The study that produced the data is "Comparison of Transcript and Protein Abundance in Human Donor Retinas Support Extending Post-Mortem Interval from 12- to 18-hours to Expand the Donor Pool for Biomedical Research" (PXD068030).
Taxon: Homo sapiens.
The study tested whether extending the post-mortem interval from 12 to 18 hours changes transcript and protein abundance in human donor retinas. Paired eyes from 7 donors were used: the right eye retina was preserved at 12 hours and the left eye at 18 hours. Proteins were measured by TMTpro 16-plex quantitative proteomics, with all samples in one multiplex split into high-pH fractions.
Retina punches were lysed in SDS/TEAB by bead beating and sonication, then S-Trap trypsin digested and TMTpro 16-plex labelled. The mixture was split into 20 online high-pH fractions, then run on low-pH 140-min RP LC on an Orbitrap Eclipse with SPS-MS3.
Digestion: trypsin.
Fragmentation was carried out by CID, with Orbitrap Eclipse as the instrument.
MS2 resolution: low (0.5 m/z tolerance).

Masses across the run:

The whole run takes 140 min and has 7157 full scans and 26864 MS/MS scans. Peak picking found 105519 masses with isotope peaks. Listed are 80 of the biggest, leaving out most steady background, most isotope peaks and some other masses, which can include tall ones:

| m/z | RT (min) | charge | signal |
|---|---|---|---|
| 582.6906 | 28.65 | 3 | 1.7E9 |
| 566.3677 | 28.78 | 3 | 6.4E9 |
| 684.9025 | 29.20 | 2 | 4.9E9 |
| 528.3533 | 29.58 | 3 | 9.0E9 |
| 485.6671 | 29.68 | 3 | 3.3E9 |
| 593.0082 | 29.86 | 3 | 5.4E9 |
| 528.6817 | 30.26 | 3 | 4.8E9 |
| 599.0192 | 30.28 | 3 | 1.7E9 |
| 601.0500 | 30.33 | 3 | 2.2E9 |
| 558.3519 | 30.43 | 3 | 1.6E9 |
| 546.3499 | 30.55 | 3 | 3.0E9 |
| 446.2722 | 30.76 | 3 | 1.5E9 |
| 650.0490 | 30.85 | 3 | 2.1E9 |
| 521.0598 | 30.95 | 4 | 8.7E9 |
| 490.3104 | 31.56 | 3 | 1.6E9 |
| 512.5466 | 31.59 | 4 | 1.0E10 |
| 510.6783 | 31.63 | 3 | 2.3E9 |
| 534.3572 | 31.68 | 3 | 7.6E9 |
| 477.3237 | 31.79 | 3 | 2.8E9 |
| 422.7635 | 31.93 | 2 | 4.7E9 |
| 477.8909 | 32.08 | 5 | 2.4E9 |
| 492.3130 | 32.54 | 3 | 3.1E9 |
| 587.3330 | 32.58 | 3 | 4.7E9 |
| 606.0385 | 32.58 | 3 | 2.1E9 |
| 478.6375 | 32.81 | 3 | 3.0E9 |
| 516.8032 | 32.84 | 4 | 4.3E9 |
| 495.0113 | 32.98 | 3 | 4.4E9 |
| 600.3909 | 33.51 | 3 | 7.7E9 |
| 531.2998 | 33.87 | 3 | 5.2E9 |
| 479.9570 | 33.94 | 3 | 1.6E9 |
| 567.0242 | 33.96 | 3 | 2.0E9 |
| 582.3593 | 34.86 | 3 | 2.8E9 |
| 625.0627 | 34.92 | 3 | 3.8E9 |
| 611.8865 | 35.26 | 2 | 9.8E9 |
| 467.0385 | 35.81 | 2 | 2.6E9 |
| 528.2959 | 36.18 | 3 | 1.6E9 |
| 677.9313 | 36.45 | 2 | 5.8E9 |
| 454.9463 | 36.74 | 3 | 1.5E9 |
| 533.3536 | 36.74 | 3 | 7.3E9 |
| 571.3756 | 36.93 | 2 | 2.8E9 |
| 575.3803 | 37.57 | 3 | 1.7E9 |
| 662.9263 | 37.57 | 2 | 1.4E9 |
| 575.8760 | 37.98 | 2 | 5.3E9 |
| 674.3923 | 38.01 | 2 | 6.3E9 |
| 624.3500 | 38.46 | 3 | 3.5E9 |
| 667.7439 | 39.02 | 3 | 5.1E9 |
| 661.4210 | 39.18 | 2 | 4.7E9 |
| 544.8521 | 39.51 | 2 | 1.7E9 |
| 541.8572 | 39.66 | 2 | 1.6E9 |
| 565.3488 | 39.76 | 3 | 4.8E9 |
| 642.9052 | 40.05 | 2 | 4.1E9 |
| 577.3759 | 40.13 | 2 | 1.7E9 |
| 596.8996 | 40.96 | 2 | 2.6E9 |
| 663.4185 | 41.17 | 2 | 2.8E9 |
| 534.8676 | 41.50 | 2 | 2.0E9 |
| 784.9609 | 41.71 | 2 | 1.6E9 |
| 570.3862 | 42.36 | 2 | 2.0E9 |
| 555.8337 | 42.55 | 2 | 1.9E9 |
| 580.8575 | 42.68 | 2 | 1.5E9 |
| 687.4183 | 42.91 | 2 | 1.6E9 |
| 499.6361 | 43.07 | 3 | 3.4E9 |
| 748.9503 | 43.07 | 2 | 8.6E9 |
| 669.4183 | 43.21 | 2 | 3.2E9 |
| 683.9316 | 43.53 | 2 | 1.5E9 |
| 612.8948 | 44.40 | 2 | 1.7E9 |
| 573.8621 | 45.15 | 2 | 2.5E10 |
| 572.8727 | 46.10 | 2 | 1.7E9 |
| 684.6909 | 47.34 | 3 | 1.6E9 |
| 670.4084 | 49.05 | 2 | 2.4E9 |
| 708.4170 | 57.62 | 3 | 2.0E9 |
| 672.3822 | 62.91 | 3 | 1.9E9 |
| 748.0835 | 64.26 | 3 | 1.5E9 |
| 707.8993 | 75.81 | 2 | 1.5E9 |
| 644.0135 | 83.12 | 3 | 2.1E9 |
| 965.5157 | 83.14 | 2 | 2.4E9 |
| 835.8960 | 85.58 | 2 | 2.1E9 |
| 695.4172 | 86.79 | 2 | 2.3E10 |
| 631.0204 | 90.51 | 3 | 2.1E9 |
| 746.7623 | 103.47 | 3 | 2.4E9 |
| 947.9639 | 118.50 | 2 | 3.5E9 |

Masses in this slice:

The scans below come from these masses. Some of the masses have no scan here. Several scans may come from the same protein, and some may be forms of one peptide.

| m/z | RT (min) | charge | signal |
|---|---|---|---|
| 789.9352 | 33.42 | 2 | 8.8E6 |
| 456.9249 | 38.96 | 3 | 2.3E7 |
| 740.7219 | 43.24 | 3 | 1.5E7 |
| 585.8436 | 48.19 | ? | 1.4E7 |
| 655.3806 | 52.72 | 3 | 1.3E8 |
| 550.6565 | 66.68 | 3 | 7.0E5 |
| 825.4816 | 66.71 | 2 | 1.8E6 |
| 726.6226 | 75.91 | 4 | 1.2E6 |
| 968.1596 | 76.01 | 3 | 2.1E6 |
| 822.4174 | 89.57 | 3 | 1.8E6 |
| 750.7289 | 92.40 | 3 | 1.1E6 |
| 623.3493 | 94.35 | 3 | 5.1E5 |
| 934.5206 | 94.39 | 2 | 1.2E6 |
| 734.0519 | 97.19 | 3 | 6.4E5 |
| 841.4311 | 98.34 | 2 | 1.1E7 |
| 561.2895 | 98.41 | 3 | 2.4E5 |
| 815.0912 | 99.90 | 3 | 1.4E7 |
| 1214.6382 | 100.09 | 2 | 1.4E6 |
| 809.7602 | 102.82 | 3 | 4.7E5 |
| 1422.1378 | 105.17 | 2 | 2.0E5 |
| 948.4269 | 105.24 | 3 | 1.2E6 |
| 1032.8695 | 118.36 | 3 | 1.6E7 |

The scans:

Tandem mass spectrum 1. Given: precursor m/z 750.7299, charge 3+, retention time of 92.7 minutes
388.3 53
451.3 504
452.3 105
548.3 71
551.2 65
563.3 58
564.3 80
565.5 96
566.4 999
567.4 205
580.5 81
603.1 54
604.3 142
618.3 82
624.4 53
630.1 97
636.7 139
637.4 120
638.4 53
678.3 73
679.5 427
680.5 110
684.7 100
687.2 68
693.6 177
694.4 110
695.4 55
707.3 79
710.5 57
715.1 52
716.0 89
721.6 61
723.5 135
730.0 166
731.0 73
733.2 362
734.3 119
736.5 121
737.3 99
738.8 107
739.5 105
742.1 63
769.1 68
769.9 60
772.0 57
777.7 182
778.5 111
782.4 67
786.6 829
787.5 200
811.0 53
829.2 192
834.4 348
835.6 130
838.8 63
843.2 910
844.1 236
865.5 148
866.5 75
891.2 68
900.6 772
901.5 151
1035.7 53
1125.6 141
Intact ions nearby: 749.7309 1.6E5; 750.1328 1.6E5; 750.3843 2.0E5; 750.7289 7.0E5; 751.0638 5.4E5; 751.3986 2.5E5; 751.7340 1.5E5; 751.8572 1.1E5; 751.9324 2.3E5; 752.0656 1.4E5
Shortlist:
1) IGHENGEFQIFLDALDK[TMTpro] (0.99)
Peak labels: y1 at 451.3, y1 iso1 at 452.3, y2-H2O at 548.3, b5 at 551.2, y2 at 566.4, y2 iso1 at 567.4, y3 at 679.5, y3 iso1 at 680.5, b12++ at 693.6, b14++ at 786.6, b15++ at 843.2, y5 at 865.5, b16++ at 900.6, y7 at 1125.6

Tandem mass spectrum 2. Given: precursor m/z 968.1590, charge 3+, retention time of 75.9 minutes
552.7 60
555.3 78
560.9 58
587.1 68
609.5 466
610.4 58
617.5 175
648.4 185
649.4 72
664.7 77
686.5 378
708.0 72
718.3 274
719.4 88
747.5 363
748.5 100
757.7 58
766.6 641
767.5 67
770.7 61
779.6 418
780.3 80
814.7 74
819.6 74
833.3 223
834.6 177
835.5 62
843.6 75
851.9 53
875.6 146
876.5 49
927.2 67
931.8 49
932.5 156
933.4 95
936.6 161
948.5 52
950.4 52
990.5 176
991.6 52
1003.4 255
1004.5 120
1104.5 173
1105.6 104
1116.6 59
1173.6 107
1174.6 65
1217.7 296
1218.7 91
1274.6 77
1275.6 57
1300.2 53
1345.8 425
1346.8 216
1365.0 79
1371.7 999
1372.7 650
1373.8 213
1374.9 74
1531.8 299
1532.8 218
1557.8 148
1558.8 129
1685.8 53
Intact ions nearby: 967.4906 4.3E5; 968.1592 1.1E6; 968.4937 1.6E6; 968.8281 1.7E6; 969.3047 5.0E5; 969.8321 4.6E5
Shortlist:
1) [TMTpro]-ETLVQDNIQWPTGLAVDYHNER (0.99)
Peak labels: y4 at 555.3, b8++ at 609.5, b3 at 648.4, b3 iso1 at 649.4, y12++ at 686.5, y5 at 718.3, y5 iso1 at 719.4, b4 at 747.5, b4 iso1 at 748.5, b10++ at 766.6, y13++ at 779.6, y6 at 833.3, y14-H2O++ at 834.6, y14++ at 843.6, b5 at 875.6, b5 iso1 at 876.5, y7 at 932.5, y7 iso1 at 933.4, b6 at 990.5, b6 iso1 at 991.6, y8 at 1003.4, y8 iso1 at 1004.5, b7 at 1104.5, b7 iso1 at 1105.6, y9 at 1116.6, y10 at 1173.6, b8 at 1217.7, b8 iso1 at 1218.7, y11 at 1274.6, y11 iso1 at 1275.6, b20++ at 1300.2, b9 at 1345.8, b9 iso1 at 1346.8, b21++ at 1365.0, y12 at 1371.7, y12 iso1 at 1372.7, b10 at 1531.8, b10 iso1 at 1532.8, y13 at 1557.8, y13 iso1 at 1558.8, y14 at 1685.8

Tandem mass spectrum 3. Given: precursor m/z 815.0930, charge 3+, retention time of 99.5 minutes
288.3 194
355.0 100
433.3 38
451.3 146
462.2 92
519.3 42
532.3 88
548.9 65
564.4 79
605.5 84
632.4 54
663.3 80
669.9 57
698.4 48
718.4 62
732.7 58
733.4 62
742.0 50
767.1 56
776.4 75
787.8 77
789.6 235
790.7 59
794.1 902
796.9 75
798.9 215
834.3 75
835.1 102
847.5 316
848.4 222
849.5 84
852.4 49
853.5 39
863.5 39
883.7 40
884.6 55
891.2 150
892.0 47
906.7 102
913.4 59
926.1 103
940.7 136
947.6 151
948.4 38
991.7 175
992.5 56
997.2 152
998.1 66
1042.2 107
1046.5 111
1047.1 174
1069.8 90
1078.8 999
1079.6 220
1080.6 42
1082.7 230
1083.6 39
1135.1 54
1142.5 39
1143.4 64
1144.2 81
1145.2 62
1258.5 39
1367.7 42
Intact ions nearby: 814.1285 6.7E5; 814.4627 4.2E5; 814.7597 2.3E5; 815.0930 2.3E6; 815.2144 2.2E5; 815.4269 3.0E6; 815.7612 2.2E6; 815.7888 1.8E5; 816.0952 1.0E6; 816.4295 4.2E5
Shortlist:
1) [TMTpro]-QVWEPLQDTEHLIM[Oxidation]DLR (0.99)
Peak labels: y2 at 288.3, b1 at 433.3, b2 at 532.3, y5 at 663.3, b3 at 718.4, y6 at 776.4, y13++ at 798.9, b4 at 847.5, b4 iso1 at 848.4, y14++ at 863.5, b12++ at 891.2, y7 at 913.4, b13++ or y15-H2O++ at 947.6, y16-H2O++ at 997.2, b15-H2O++ at 1069.8, b15++ at 1078.8, b16++ at 1135.1, y9 at 1143.4, y10 at 1258.5

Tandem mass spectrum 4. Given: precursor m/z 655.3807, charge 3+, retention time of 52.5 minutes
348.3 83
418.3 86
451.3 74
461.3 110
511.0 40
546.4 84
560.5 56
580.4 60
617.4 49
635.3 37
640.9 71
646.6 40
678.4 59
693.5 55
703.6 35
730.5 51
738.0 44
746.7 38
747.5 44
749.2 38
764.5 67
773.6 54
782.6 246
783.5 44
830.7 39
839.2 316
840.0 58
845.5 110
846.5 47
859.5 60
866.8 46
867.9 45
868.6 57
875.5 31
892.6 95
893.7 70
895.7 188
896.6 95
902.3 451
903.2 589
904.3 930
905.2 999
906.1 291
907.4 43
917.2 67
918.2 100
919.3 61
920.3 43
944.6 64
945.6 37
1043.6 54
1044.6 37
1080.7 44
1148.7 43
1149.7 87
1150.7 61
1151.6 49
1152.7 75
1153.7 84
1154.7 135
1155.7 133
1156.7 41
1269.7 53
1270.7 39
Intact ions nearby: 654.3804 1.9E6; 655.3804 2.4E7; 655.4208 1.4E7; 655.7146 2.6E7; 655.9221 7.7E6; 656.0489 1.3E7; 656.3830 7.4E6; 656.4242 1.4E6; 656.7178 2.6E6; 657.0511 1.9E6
Shortlist:
1) [TMTpro]-YARPEVVGQTSALLR (0.99)
Peak labels: b3++ at 348.3, b5++ at 461.3, b7++ at 560.5, y12++ at 635.3, b3-NH3 at 678.4, b10++ at 703.6, y14++ at 749.2, b12++ at 782.6, b13++ at 839.2, y8 at 845.5, y8 iso1 at 846.5, b14++ at 895.7, y9 at 944.6, y9 iso1 at 945.6, y10 at 1043.6, y10 iso1 at 1044.6, y11-H2O at 1154.7, y12 at 1269.7, y12 iso1 at 1270.7

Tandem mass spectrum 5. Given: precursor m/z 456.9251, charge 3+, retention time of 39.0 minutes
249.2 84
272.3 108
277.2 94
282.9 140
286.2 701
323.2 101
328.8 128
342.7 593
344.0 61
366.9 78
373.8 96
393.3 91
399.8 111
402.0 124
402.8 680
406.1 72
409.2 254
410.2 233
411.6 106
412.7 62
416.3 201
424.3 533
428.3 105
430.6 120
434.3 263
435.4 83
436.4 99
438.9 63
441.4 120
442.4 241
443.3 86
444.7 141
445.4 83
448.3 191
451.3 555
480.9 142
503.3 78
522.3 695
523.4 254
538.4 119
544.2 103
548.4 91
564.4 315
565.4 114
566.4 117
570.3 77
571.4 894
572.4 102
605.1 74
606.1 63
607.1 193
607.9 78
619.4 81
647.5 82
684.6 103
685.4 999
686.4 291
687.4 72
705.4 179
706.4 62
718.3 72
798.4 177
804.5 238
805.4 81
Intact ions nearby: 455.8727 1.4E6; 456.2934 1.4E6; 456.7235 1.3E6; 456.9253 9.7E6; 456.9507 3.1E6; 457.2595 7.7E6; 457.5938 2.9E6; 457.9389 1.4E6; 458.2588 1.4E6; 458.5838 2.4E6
Shortlist:
1) [TMTpro]-EHLYLYAR (0.95)
Peak labels: b2++ at 286.2, b3++ at 342.7, y6++ at 399.8, y3 at 409.2, b4++ at 424.3, b1 at 434.3, b1 iso1 at 435.4, p-H2O+++ at 451.3, b5++ at 480.9, y4 at 522.3, y4 iso1 at 523.4, b2 at 571.4, b2 iso1 at 572.4, y5 at 685.4, y5 iso1 at 686.4, y6 at 798.4

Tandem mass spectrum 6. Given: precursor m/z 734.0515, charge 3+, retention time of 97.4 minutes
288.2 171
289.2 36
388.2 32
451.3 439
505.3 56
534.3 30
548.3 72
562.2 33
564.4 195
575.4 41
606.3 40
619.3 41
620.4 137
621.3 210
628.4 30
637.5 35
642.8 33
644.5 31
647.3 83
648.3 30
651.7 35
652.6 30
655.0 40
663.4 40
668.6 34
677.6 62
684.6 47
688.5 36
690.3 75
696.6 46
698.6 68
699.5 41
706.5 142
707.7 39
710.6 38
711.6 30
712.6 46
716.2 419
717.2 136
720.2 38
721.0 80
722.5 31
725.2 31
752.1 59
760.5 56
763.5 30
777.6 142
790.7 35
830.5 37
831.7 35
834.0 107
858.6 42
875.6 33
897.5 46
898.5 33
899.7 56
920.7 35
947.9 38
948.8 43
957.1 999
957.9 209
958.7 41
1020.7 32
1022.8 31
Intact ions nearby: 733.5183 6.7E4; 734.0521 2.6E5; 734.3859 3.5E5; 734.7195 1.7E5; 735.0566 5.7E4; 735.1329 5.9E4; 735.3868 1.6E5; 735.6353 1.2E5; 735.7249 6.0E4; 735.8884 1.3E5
Shortlist:
1) [TMTpro]-WEPLQDTEHLIMDLR (0.99)
Peak labels: y2 at 288.2, y4 at 534.3, y9++ at 564.4, b2 at 620.4, y5 at 647.3, y5 iso1 at 648.3, b9++ at 721.0, y6 at 760.5, b10++ at 777.6, b4 at 830.5, b11++ at 834.0, y7 at 897.5, y7 iso1 at 898.5, b13++ at 957.1

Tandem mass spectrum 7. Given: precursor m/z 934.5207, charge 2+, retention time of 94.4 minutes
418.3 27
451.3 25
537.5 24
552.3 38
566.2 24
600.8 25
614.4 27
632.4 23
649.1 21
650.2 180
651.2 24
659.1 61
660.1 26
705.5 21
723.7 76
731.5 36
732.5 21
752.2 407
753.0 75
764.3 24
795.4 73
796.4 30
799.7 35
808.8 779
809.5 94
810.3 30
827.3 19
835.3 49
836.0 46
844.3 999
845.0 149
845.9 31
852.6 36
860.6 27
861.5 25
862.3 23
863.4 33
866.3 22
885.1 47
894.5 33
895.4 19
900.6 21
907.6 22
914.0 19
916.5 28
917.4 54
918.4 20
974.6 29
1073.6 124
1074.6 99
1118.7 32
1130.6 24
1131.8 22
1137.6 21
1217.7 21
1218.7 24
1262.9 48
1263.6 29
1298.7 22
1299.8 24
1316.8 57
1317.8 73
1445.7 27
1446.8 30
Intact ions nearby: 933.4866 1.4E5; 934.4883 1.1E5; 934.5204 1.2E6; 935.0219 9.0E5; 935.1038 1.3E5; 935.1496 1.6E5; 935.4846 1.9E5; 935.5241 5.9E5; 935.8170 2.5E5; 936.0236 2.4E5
Shortlist:
1) [TMTpro]-ITIVENVGSVEGLAY (0.90)
Peak labels: b1 at 418.3, y5 at 552.3, b3-H2O at 614.4, b3 at 632.4, b4 at 731.5, b4 iso1 at 732.5, y8 at 795.4, y8 iso1 at 796.4, b5 at 860.6, y9 at 894.5, y9 iso1 at 895.4, b6 at 974.6, b7 at 1073.6, b7 iso1 at 1074.6, b8 at 1130.6, b8 iso1 at 1131.8, y11 at 1137.6, b9 at 1217.7, b10-H2O at 1298.7, b10-NH3 at 1299.8, b10 at 1316.8, b11 at 1445.7, b11 iso1 at 1446.8

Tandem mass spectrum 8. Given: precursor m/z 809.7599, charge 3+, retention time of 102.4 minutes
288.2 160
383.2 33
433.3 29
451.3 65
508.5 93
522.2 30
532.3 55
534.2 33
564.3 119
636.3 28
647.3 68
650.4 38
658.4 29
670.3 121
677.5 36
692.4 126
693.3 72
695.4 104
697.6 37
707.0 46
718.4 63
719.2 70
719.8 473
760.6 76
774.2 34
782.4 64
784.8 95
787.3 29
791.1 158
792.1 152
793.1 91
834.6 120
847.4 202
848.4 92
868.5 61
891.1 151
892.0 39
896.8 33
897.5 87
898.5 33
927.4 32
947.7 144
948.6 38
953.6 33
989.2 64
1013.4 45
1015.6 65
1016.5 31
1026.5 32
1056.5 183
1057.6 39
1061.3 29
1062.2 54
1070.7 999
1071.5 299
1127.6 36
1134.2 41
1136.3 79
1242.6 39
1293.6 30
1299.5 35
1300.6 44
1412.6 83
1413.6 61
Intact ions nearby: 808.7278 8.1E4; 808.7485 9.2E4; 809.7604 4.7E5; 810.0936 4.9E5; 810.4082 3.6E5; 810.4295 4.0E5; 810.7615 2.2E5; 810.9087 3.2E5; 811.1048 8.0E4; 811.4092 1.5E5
Against scan 3, the neutral mass is about 16.00 Da lighter. Shared peaks include that scan's b1, b2, b3, b4, b12++ and y2. Shifted by that mass, divided by the ion's charge: that scan's b15++ to 1070.7, y5 to 647.3, y6 to 760.6, y7 to 897.5, y9 to 1127.6.
Shortlist:
1) [TMTpro]-QVWEPLQDTEHLIMDLR (0.99)
Peak labels: y2 at 288.2, b1 at 433.3, b2 at 532.3, y4 at 534.2, y9++ at 564.3, y5 at 647.3, b9-H2O++ at 692.4, b3 at 718.4, y6 at 760.6, y13++ at 791.1, b11++ at 834.6, b4 at 847.4, b4 iso1 at 848.4, b12++ at 891.1, y7 at 897.5, y7 iso1 at 898.5, b5-NH3 at 927.4, b13++ at 947.7, y8 at 1026.5, b15++ at 1070.7, y9 at 1127.6, y10 at 1242.6, b8 at 1300.6

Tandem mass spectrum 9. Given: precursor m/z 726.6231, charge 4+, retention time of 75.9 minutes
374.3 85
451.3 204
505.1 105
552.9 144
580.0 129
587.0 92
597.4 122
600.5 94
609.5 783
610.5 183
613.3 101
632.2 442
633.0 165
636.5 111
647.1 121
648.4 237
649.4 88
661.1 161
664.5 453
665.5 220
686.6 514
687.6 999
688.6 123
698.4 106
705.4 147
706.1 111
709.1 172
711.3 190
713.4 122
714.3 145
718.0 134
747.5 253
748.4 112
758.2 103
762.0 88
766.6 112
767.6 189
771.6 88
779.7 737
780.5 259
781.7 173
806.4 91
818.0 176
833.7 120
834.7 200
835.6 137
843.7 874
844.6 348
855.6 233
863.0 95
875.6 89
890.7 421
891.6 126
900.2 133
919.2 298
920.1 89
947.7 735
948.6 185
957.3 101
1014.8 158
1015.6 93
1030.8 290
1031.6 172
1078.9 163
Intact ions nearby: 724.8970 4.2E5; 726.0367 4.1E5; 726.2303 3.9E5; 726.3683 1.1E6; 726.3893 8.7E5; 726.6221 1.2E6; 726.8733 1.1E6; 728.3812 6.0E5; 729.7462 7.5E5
Shortlist:
1) [TMTpro]-ETLVQDNIQWPTGLAVDYHNER as its M+1 isotope (0.99)
Peak labels: b8++ at 609.5, b3 at 648.4, b3 iso1 at 649.4, y12++ at 686.6, b4 at 747.5, b4 iso1 at 748.4, y13++ at 779.7, y14++ at 843.7, b5 at 875.6, y15++ at 900.2, y16++ at 957.3, y17++ at 1014.8, y18++ at 1078.9

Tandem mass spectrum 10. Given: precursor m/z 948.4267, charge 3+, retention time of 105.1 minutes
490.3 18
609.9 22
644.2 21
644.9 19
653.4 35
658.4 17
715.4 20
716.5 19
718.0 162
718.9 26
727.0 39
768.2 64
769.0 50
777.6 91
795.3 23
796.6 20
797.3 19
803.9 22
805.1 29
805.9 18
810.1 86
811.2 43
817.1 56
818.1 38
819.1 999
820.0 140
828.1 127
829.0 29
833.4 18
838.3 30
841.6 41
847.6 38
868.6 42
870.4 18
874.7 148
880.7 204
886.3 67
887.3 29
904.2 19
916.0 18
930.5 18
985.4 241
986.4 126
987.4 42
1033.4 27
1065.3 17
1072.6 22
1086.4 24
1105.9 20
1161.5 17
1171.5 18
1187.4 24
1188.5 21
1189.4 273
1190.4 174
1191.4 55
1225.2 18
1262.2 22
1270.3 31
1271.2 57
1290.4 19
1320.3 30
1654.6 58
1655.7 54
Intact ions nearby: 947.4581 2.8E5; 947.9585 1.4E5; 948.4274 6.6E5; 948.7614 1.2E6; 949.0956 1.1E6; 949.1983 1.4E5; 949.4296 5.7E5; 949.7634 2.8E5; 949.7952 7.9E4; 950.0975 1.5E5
Shortlist:
1) [TMTpro]-DYWTYQGSFTTPPC[Carbamidomethyl]EEC[Carbamidomethyl]IVW (0.90)
Peak labels: b10++ at 777.6, b11-H2O++ at 819.1, b11++ at 828.1, b4 at 870.4, b5 at 1033.4, b6 at 1161.5, y9 at 1189.4, y9 iso1 at 1190.4, y10 at 1290.4, b11 at 1654.6, b11 iso1 at 1655.7

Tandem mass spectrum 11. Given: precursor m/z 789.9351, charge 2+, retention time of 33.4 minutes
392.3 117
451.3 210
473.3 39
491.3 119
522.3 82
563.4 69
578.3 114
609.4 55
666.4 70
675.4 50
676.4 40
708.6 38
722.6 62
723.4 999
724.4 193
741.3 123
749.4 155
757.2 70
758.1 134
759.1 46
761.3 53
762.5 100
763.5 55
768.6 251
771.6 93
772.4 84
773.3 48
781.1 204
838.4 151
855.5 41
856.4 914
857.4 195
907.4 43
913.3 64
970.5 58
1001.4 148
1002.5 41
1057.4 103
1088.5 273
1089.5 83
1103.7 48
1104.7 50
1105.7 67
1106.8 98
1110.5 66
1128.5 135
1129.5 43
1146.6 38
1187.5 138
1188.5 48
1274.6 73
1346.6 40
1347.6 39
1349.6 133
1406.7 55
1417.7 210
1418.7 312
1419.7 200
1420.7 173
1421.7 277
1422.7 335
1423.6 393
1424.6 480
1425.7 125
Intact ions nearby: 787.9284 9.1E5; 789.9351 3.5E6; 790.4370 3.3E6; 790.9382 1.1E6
Shortlist:
1) [TMTpro]-SVSYDGGSAK[TMTpro] (0.99)
Peak labels: b1 at 392.3, y1 at 451.3, b2-H2O at 473.3, b2 at 491.3, y2 at 522.3, b3 at 578.3, y3 at 609.4, y4 at 666.4, y5 at 723.4, y5 iso1 at 724.4, b4 at 741.3, p-H2O++ at 781.1, y6 at 838.4, b5 at 856.4, b5 iso1 at 857.4, b6 at 913.3, b7 at 970.5, y7 at 1001.4, y7 iso1 at 1002.5, b8 at 1057.4, y8 at 1088.5, y8 iso1 at 1089.5, b9-H2O at 1110.5, b9 at 1128.5, b9 iso1 at 1129.5, y9 at 1187.5, y9 iso1 at 1188.5

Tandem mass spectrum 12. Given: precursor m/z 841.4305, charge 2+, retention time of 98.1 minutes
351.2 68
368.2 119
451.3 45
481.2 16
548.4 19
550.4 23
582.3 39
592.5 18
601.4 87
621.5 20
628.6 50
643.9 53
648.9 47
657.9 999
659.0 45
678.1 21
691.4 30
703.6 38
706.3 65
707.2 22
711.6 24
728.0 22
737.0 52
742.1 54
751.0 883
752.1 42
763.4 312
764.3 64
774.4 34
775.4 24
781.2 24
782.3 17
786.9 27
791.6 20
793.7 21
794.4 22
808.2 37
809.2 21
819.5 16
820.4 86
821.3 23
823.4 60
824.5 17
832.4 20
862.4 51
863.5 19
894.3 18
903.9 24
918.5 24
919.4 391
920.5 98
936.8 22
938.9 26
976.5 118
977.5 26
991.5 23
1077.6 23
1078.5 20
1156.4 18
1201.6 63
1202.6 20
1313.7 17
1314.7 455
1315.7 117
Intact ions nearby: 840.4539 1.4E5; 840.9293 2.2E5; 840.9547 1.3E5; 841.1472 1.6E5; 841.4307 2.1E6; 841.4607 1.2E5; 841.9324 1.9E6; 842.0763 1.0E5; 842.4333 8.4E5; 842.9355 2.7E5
Shortlist:
1) [TMTpro]-AWEEVGPQIWY (0.99)
Peak labels: y2-NH3 at 351.2, y2 at 368.2, y3 at 481.2, b3 at 691.4, y5 at 706.3, y5 iso1 at 707.2, y6 at 763.4, y6 iso1 at 764.3, b4 at 820.4, b4 iso1 at 821.3, y7 at 862.4, y7 iso1 at 863.5, b5 at 919.4, b5 iso1 at 920.5, b6 at 976.5, b6 iso1 at 977.5, y8 at 991.5, b8 at 1201.6, b8 iso1 at 1202.6, b9 at 1314.7, b9 iso1 at 1315.7

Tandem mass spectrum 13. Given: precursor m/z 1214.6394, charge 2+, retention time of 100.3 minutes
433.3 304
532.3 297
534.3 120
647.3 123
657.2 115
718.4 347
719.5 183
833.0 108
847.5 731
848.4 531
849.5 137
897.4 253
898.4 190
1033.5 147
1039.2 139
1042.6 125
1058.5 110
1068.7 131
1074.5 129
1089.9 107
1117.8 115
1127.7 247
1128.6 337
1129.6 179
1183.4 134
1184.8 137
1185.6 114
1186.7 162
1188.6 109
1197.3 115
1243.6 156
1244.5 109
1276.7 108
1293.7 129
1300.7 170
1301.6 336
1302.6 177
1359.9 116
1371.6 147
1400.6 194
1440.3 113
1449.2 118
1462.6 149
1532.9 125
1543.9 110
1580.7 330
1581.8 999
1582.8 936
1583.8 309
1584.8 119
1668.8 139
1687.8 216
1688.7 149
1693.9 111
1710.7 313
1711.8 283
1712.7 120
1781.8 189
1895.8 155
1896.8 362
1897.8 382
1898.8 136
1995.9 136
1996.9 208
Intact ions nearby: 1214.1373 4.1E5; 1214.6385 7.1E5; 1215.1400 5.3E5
Shortlist:
1) [TMTpro]-QVWEPLQDTEHLIMDLR as its M+1 isotope (0.60)
2) [TMTpro]-QVWEPLQ[Deamidated]DTEHLIMDLR (0.35)
A deamidated peptide is hard to tell from a heavier isotope of the unmodified one.
Peak labels, assuming the first: b1 at 433.3, b2 at 532.3, y4 at 534.3, y5 at 647.3, b3 at 718.4, b3 iso1 at 719.5, b4 at 847.5, y7 at 897.4, y9 at 1127.7, b7 at 1185.6, b8 at 1300.7, y13 at 1580.7, y15 at 1895.8

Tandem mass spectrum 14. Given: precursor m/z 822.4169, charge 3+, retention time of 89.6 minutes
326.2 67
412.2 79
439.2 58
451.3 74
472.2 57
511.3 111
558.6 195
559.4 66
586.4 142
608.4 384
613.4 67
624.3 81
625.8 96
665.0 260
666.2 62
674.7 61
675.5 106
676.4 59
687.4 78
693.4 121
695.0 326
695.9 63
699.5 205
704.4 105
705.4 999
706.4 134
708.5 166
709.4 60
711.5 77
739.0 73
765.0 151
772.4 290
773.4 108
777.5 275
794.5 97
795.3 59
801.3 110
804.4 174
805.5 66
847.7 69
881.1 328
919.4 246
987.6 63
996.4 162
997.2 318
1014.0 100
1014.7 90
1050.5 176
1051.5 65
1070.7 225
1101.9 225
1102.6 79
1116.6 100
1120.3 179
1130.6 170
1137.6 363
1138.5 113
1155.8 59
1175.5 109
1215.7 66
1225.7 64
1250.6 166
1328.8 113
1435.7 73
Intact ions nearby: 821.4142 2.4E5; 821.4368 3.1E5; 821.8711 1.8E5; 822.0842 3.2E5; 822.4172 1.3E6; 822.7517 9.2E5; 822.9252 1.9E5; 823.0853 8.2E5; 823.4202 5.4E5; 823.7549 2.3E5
Shortlist:
1) [TMTpro]-VDSVPGQEVLSMM[Oxidation]GEFLVAH (0.95)
Peak labels: y3 at 326.2, y4 at 439.2, y5 at 586.4, b9++ at 608.4, y11++ at 625.8, b10++ at 665.0, y12++ at 675.5, b4-H2O at 687.4, b11-H2O++ at 699.5, b4 at 705.4, b4 iso1 at 706.4, b11++ at 708.5, b12-H2O++ at 765.0, y7 at 772.4, y7 iso1 at 773.4, b13++ at 847.7, y16++ at 881.1, y8 at 919.4, b7 at 987.6, b16++ at 1014.0, y9 at 1050.5, y9 iso1 at 1051.5, b17++ at 1070.7, b8 at 1116.6, b18++ at 1120.3, y10 at 1137.6, y10 iso1 at 1138.5, b19++ at 1155.8, b9 at 1215.7, y11 at 1250.6, b10 at 1328.8

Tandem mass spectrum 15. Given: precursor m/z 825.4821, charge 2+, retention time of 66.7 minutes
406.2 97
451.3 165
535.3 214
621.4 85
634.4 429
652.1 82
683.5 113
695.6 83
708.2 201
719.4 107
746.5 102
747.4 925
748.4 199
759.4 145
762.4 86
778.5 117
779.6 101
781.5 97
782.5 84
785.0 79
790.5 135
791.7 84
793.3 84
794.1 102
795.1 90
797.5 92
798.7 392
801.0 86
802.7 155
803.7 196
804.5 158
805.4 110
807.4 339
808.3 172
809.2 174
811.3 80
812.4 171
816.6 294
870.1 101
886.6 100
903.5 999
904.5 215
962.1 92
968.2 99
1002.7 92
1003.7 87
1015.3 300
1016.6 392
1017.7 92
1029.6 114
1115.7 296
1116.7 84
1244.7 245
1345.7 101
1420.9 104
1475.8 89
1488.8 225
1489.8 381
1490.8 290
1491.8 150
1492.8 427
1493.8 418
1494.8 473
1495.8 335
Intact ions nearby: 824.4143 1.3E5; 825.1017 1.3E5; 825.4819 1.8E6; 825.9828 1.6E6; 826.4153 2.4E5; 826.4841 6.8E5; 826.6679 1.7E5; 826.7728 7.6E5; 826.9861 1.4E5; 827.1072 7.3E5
Shortlist:
1) [TMTpro]-TEVLPGQLGYLR (0.99)
Peak labels: b1 at 406.2, y3 at 451.3, b2 at 535.3, y5 at 621.4, b3 at 634.4, a4 at 719.4, b4 at 747.4, b4 iso1 at 748.4, y8 at 903.5, y8 iso1 at 904.5, y9 at 1016.6, y9 iso1 at 1017.7, b7 at 1029.6, y10 at 1115.7, y10 iso1 at 1116.7, y11 at 1244.7, b10-NH3 at 1345.7, b11 at 1475.8

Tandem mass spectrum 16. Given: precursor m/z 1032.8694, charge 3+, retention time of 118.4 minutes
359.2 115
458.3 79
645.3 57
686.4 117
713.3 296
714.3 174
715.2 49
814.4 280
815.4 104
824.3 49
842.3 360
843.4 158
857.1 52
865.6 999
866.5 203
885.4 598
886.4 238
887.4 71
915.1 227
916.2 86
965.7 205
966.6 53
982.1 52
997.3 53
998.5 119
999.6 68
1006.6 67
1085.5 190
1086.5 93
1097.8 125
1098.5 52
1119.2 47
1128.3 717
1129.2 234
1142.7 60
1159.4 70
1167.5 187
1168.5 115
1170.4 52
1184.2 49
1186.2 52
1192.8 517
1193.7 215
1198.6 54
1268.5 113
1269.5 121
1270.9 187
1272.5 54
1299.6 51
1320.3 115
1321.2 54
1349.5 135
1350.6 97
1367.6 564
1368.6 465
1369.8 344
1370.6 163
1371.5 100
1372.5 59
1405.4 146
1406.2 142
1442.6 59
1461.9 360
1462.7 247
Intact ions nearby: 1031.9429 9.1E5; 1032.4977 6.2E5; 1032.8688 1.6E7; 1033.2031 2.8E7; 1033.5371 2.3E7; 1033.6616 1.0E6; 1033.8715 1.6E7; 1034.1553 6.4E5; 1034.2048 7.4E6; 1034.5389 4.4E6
Shortlist:
1) AWDLAGVEPDITVPM[Oxidation]SEALSIAQDIVALR (0.90)
2) AWDLAGVEPDITVP[Oxidation]MSEALSIAQDIVALR (0.10)
The fragments leave the site open.
Peak labels, assuming the first: y3 at 359.2, y4 at 458.3, y6 at 686.4, b7 at 713.3, b7 iso1 at 714.3, y7 at 814.4, y7 iso1 at 815.4, b8-H2O at 824.3, b8 at 842.3, b8 iso1 at 843.4, y16++ at 865.6, y8 at 885.4, y8 iso1 at 886.4, y17++ at 915.1, y18++ at 965.7, y9 at 998.5, y9 iso1 at 999.6, b19++ at 1006.6, y10 at 1085.5, y10 iso1 at 1086.5, b21-H2O++ at 1097.8, y21++ at 1128.3, b11 at 1167.5, b11 iso1 at 1168.5, y22++ at 1192.8, y11 at 1198.6, b12 at 1268.5, y24++ at 1270.9, b25++ at 1320.3, b13-H2O at 1349.5, b13-H2O iso1 at 1350.6, b13 at 1367.6, b13 iso1 at 1368.6, b27++ at 1405.4, b28++ at 1461.9

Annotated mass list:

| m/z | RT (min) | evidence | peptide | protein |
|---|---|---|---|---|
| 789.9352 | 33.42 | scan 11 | [TMTpro]-SVSYDGGSAK[TMTpro] | CA3 |
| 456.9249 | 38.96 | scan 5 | [TMTpro]-EHLYLYAR | ABCA4 |
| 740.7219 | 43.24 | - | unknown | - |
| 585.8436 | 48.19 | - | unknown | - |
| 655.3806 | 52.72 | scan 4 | [TMTpro]-YARPEVVGQTSALLR | RBP3 |
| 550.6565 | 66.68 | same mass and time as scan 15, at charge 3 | [TMTpro]-TEVLPGQLGYLR | RBP3 |
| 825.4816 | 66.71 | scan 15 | [TMTpro]-TEVLPGQLGYLR | RBP3 |
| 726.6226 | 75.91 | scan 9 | [TMTpro]-ETLVQDNIQWPTGLAVDYHNER as its M+1 isotope | LRP1 |
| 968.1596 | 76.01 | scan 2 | [TMTpro]-ETLVQDNIQWPTGLAVDYHNER | LRP1 |
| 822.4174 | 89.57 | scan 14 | [TMTpro]-VDSVPGQEVLSMM[Oxidation]GEFLVAH | RBP3 |
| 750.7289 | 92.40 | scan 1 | IGHENGEFQIFLDALDK[TMTpro] | CA3 |
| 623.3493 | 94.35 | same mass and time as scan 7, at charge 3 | [TMTpro]-ITIVENVGSVEGLAY | LRP1 |
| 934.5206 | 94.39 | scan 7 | [TMTpro]-ITIVENVGSVEGLAY | LRP1 |
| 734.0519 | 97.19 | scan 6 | [TMTpro]-WEPLQDTEHLIMDLR | RBP3 |
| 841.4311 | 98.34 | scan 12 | [TMTpro]-AWEEVGPQIWY | ABCA4 |
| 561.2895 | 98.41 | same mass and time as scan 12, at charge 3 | [TMTpro]-AWEEVGPQIWY | ABCA4 |
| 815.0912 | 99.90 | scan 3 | [TMTpro]-QVWEPLQDTEHLIM[Oxidation]DLR | RBP3 |
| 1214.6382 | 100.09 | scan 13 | [TMTpro]-QVWEPLQDTEHLIMDLR as its M+1 isotope (uncertain) | RBP3 |
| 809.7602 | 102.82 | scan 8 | [TMTpro]-QVWEPLQDTEHLIMDLR | RBP3 |
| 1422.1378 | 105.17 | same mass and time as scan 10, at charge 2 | [TMTpro]-DYWTYQGSFTTPPC[Carbamidomethyl]EEC[Carbamidomethyl]IVW | CA3 |
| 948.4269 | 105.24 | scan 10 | [TMTpro]-DYWTYQGSFTTPPC[Carbamidomethyl]EEC[Carbamidomethyl]IVW | CA3 |
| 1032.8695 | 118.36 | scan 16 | AWDLAGVEPDITVPM[Oxidation]SEALSIAQDIVALR (site uncertain) | RBP3 |

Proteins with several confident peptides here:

- Scans 1, 10 and 11: 3 peptides of Carbonic anhydrase 3 (CA3, P07451). These scans cover residues 48-57, 149-165 and 189-208 of its 260 residues.
- Scans 2, 7 and 9: 2 peptides of Prolow-density lipoprotein receptor-related protein 1 (LRP1, Q07954). These scans cover residues 2276-2290 and 4037-4058 of its 4544 residues.
- Scans 3, 4, 6, 8, 13, 14, 15 and 16: 6 peptides of Retinol-binding protein 3 (RBP3, P10745). These scans cover residues 135-154, 463-479, 651-665, 736-747 and 906-934 of its 1247 residues.
- Scans 5 and 12: 2 peptides of Retinal-specific phospholipid-transporting ATPase ABCA4 (ABCA4, P78363). These scans cover residues 430-440 and 2031-2038 of its 2273 residues.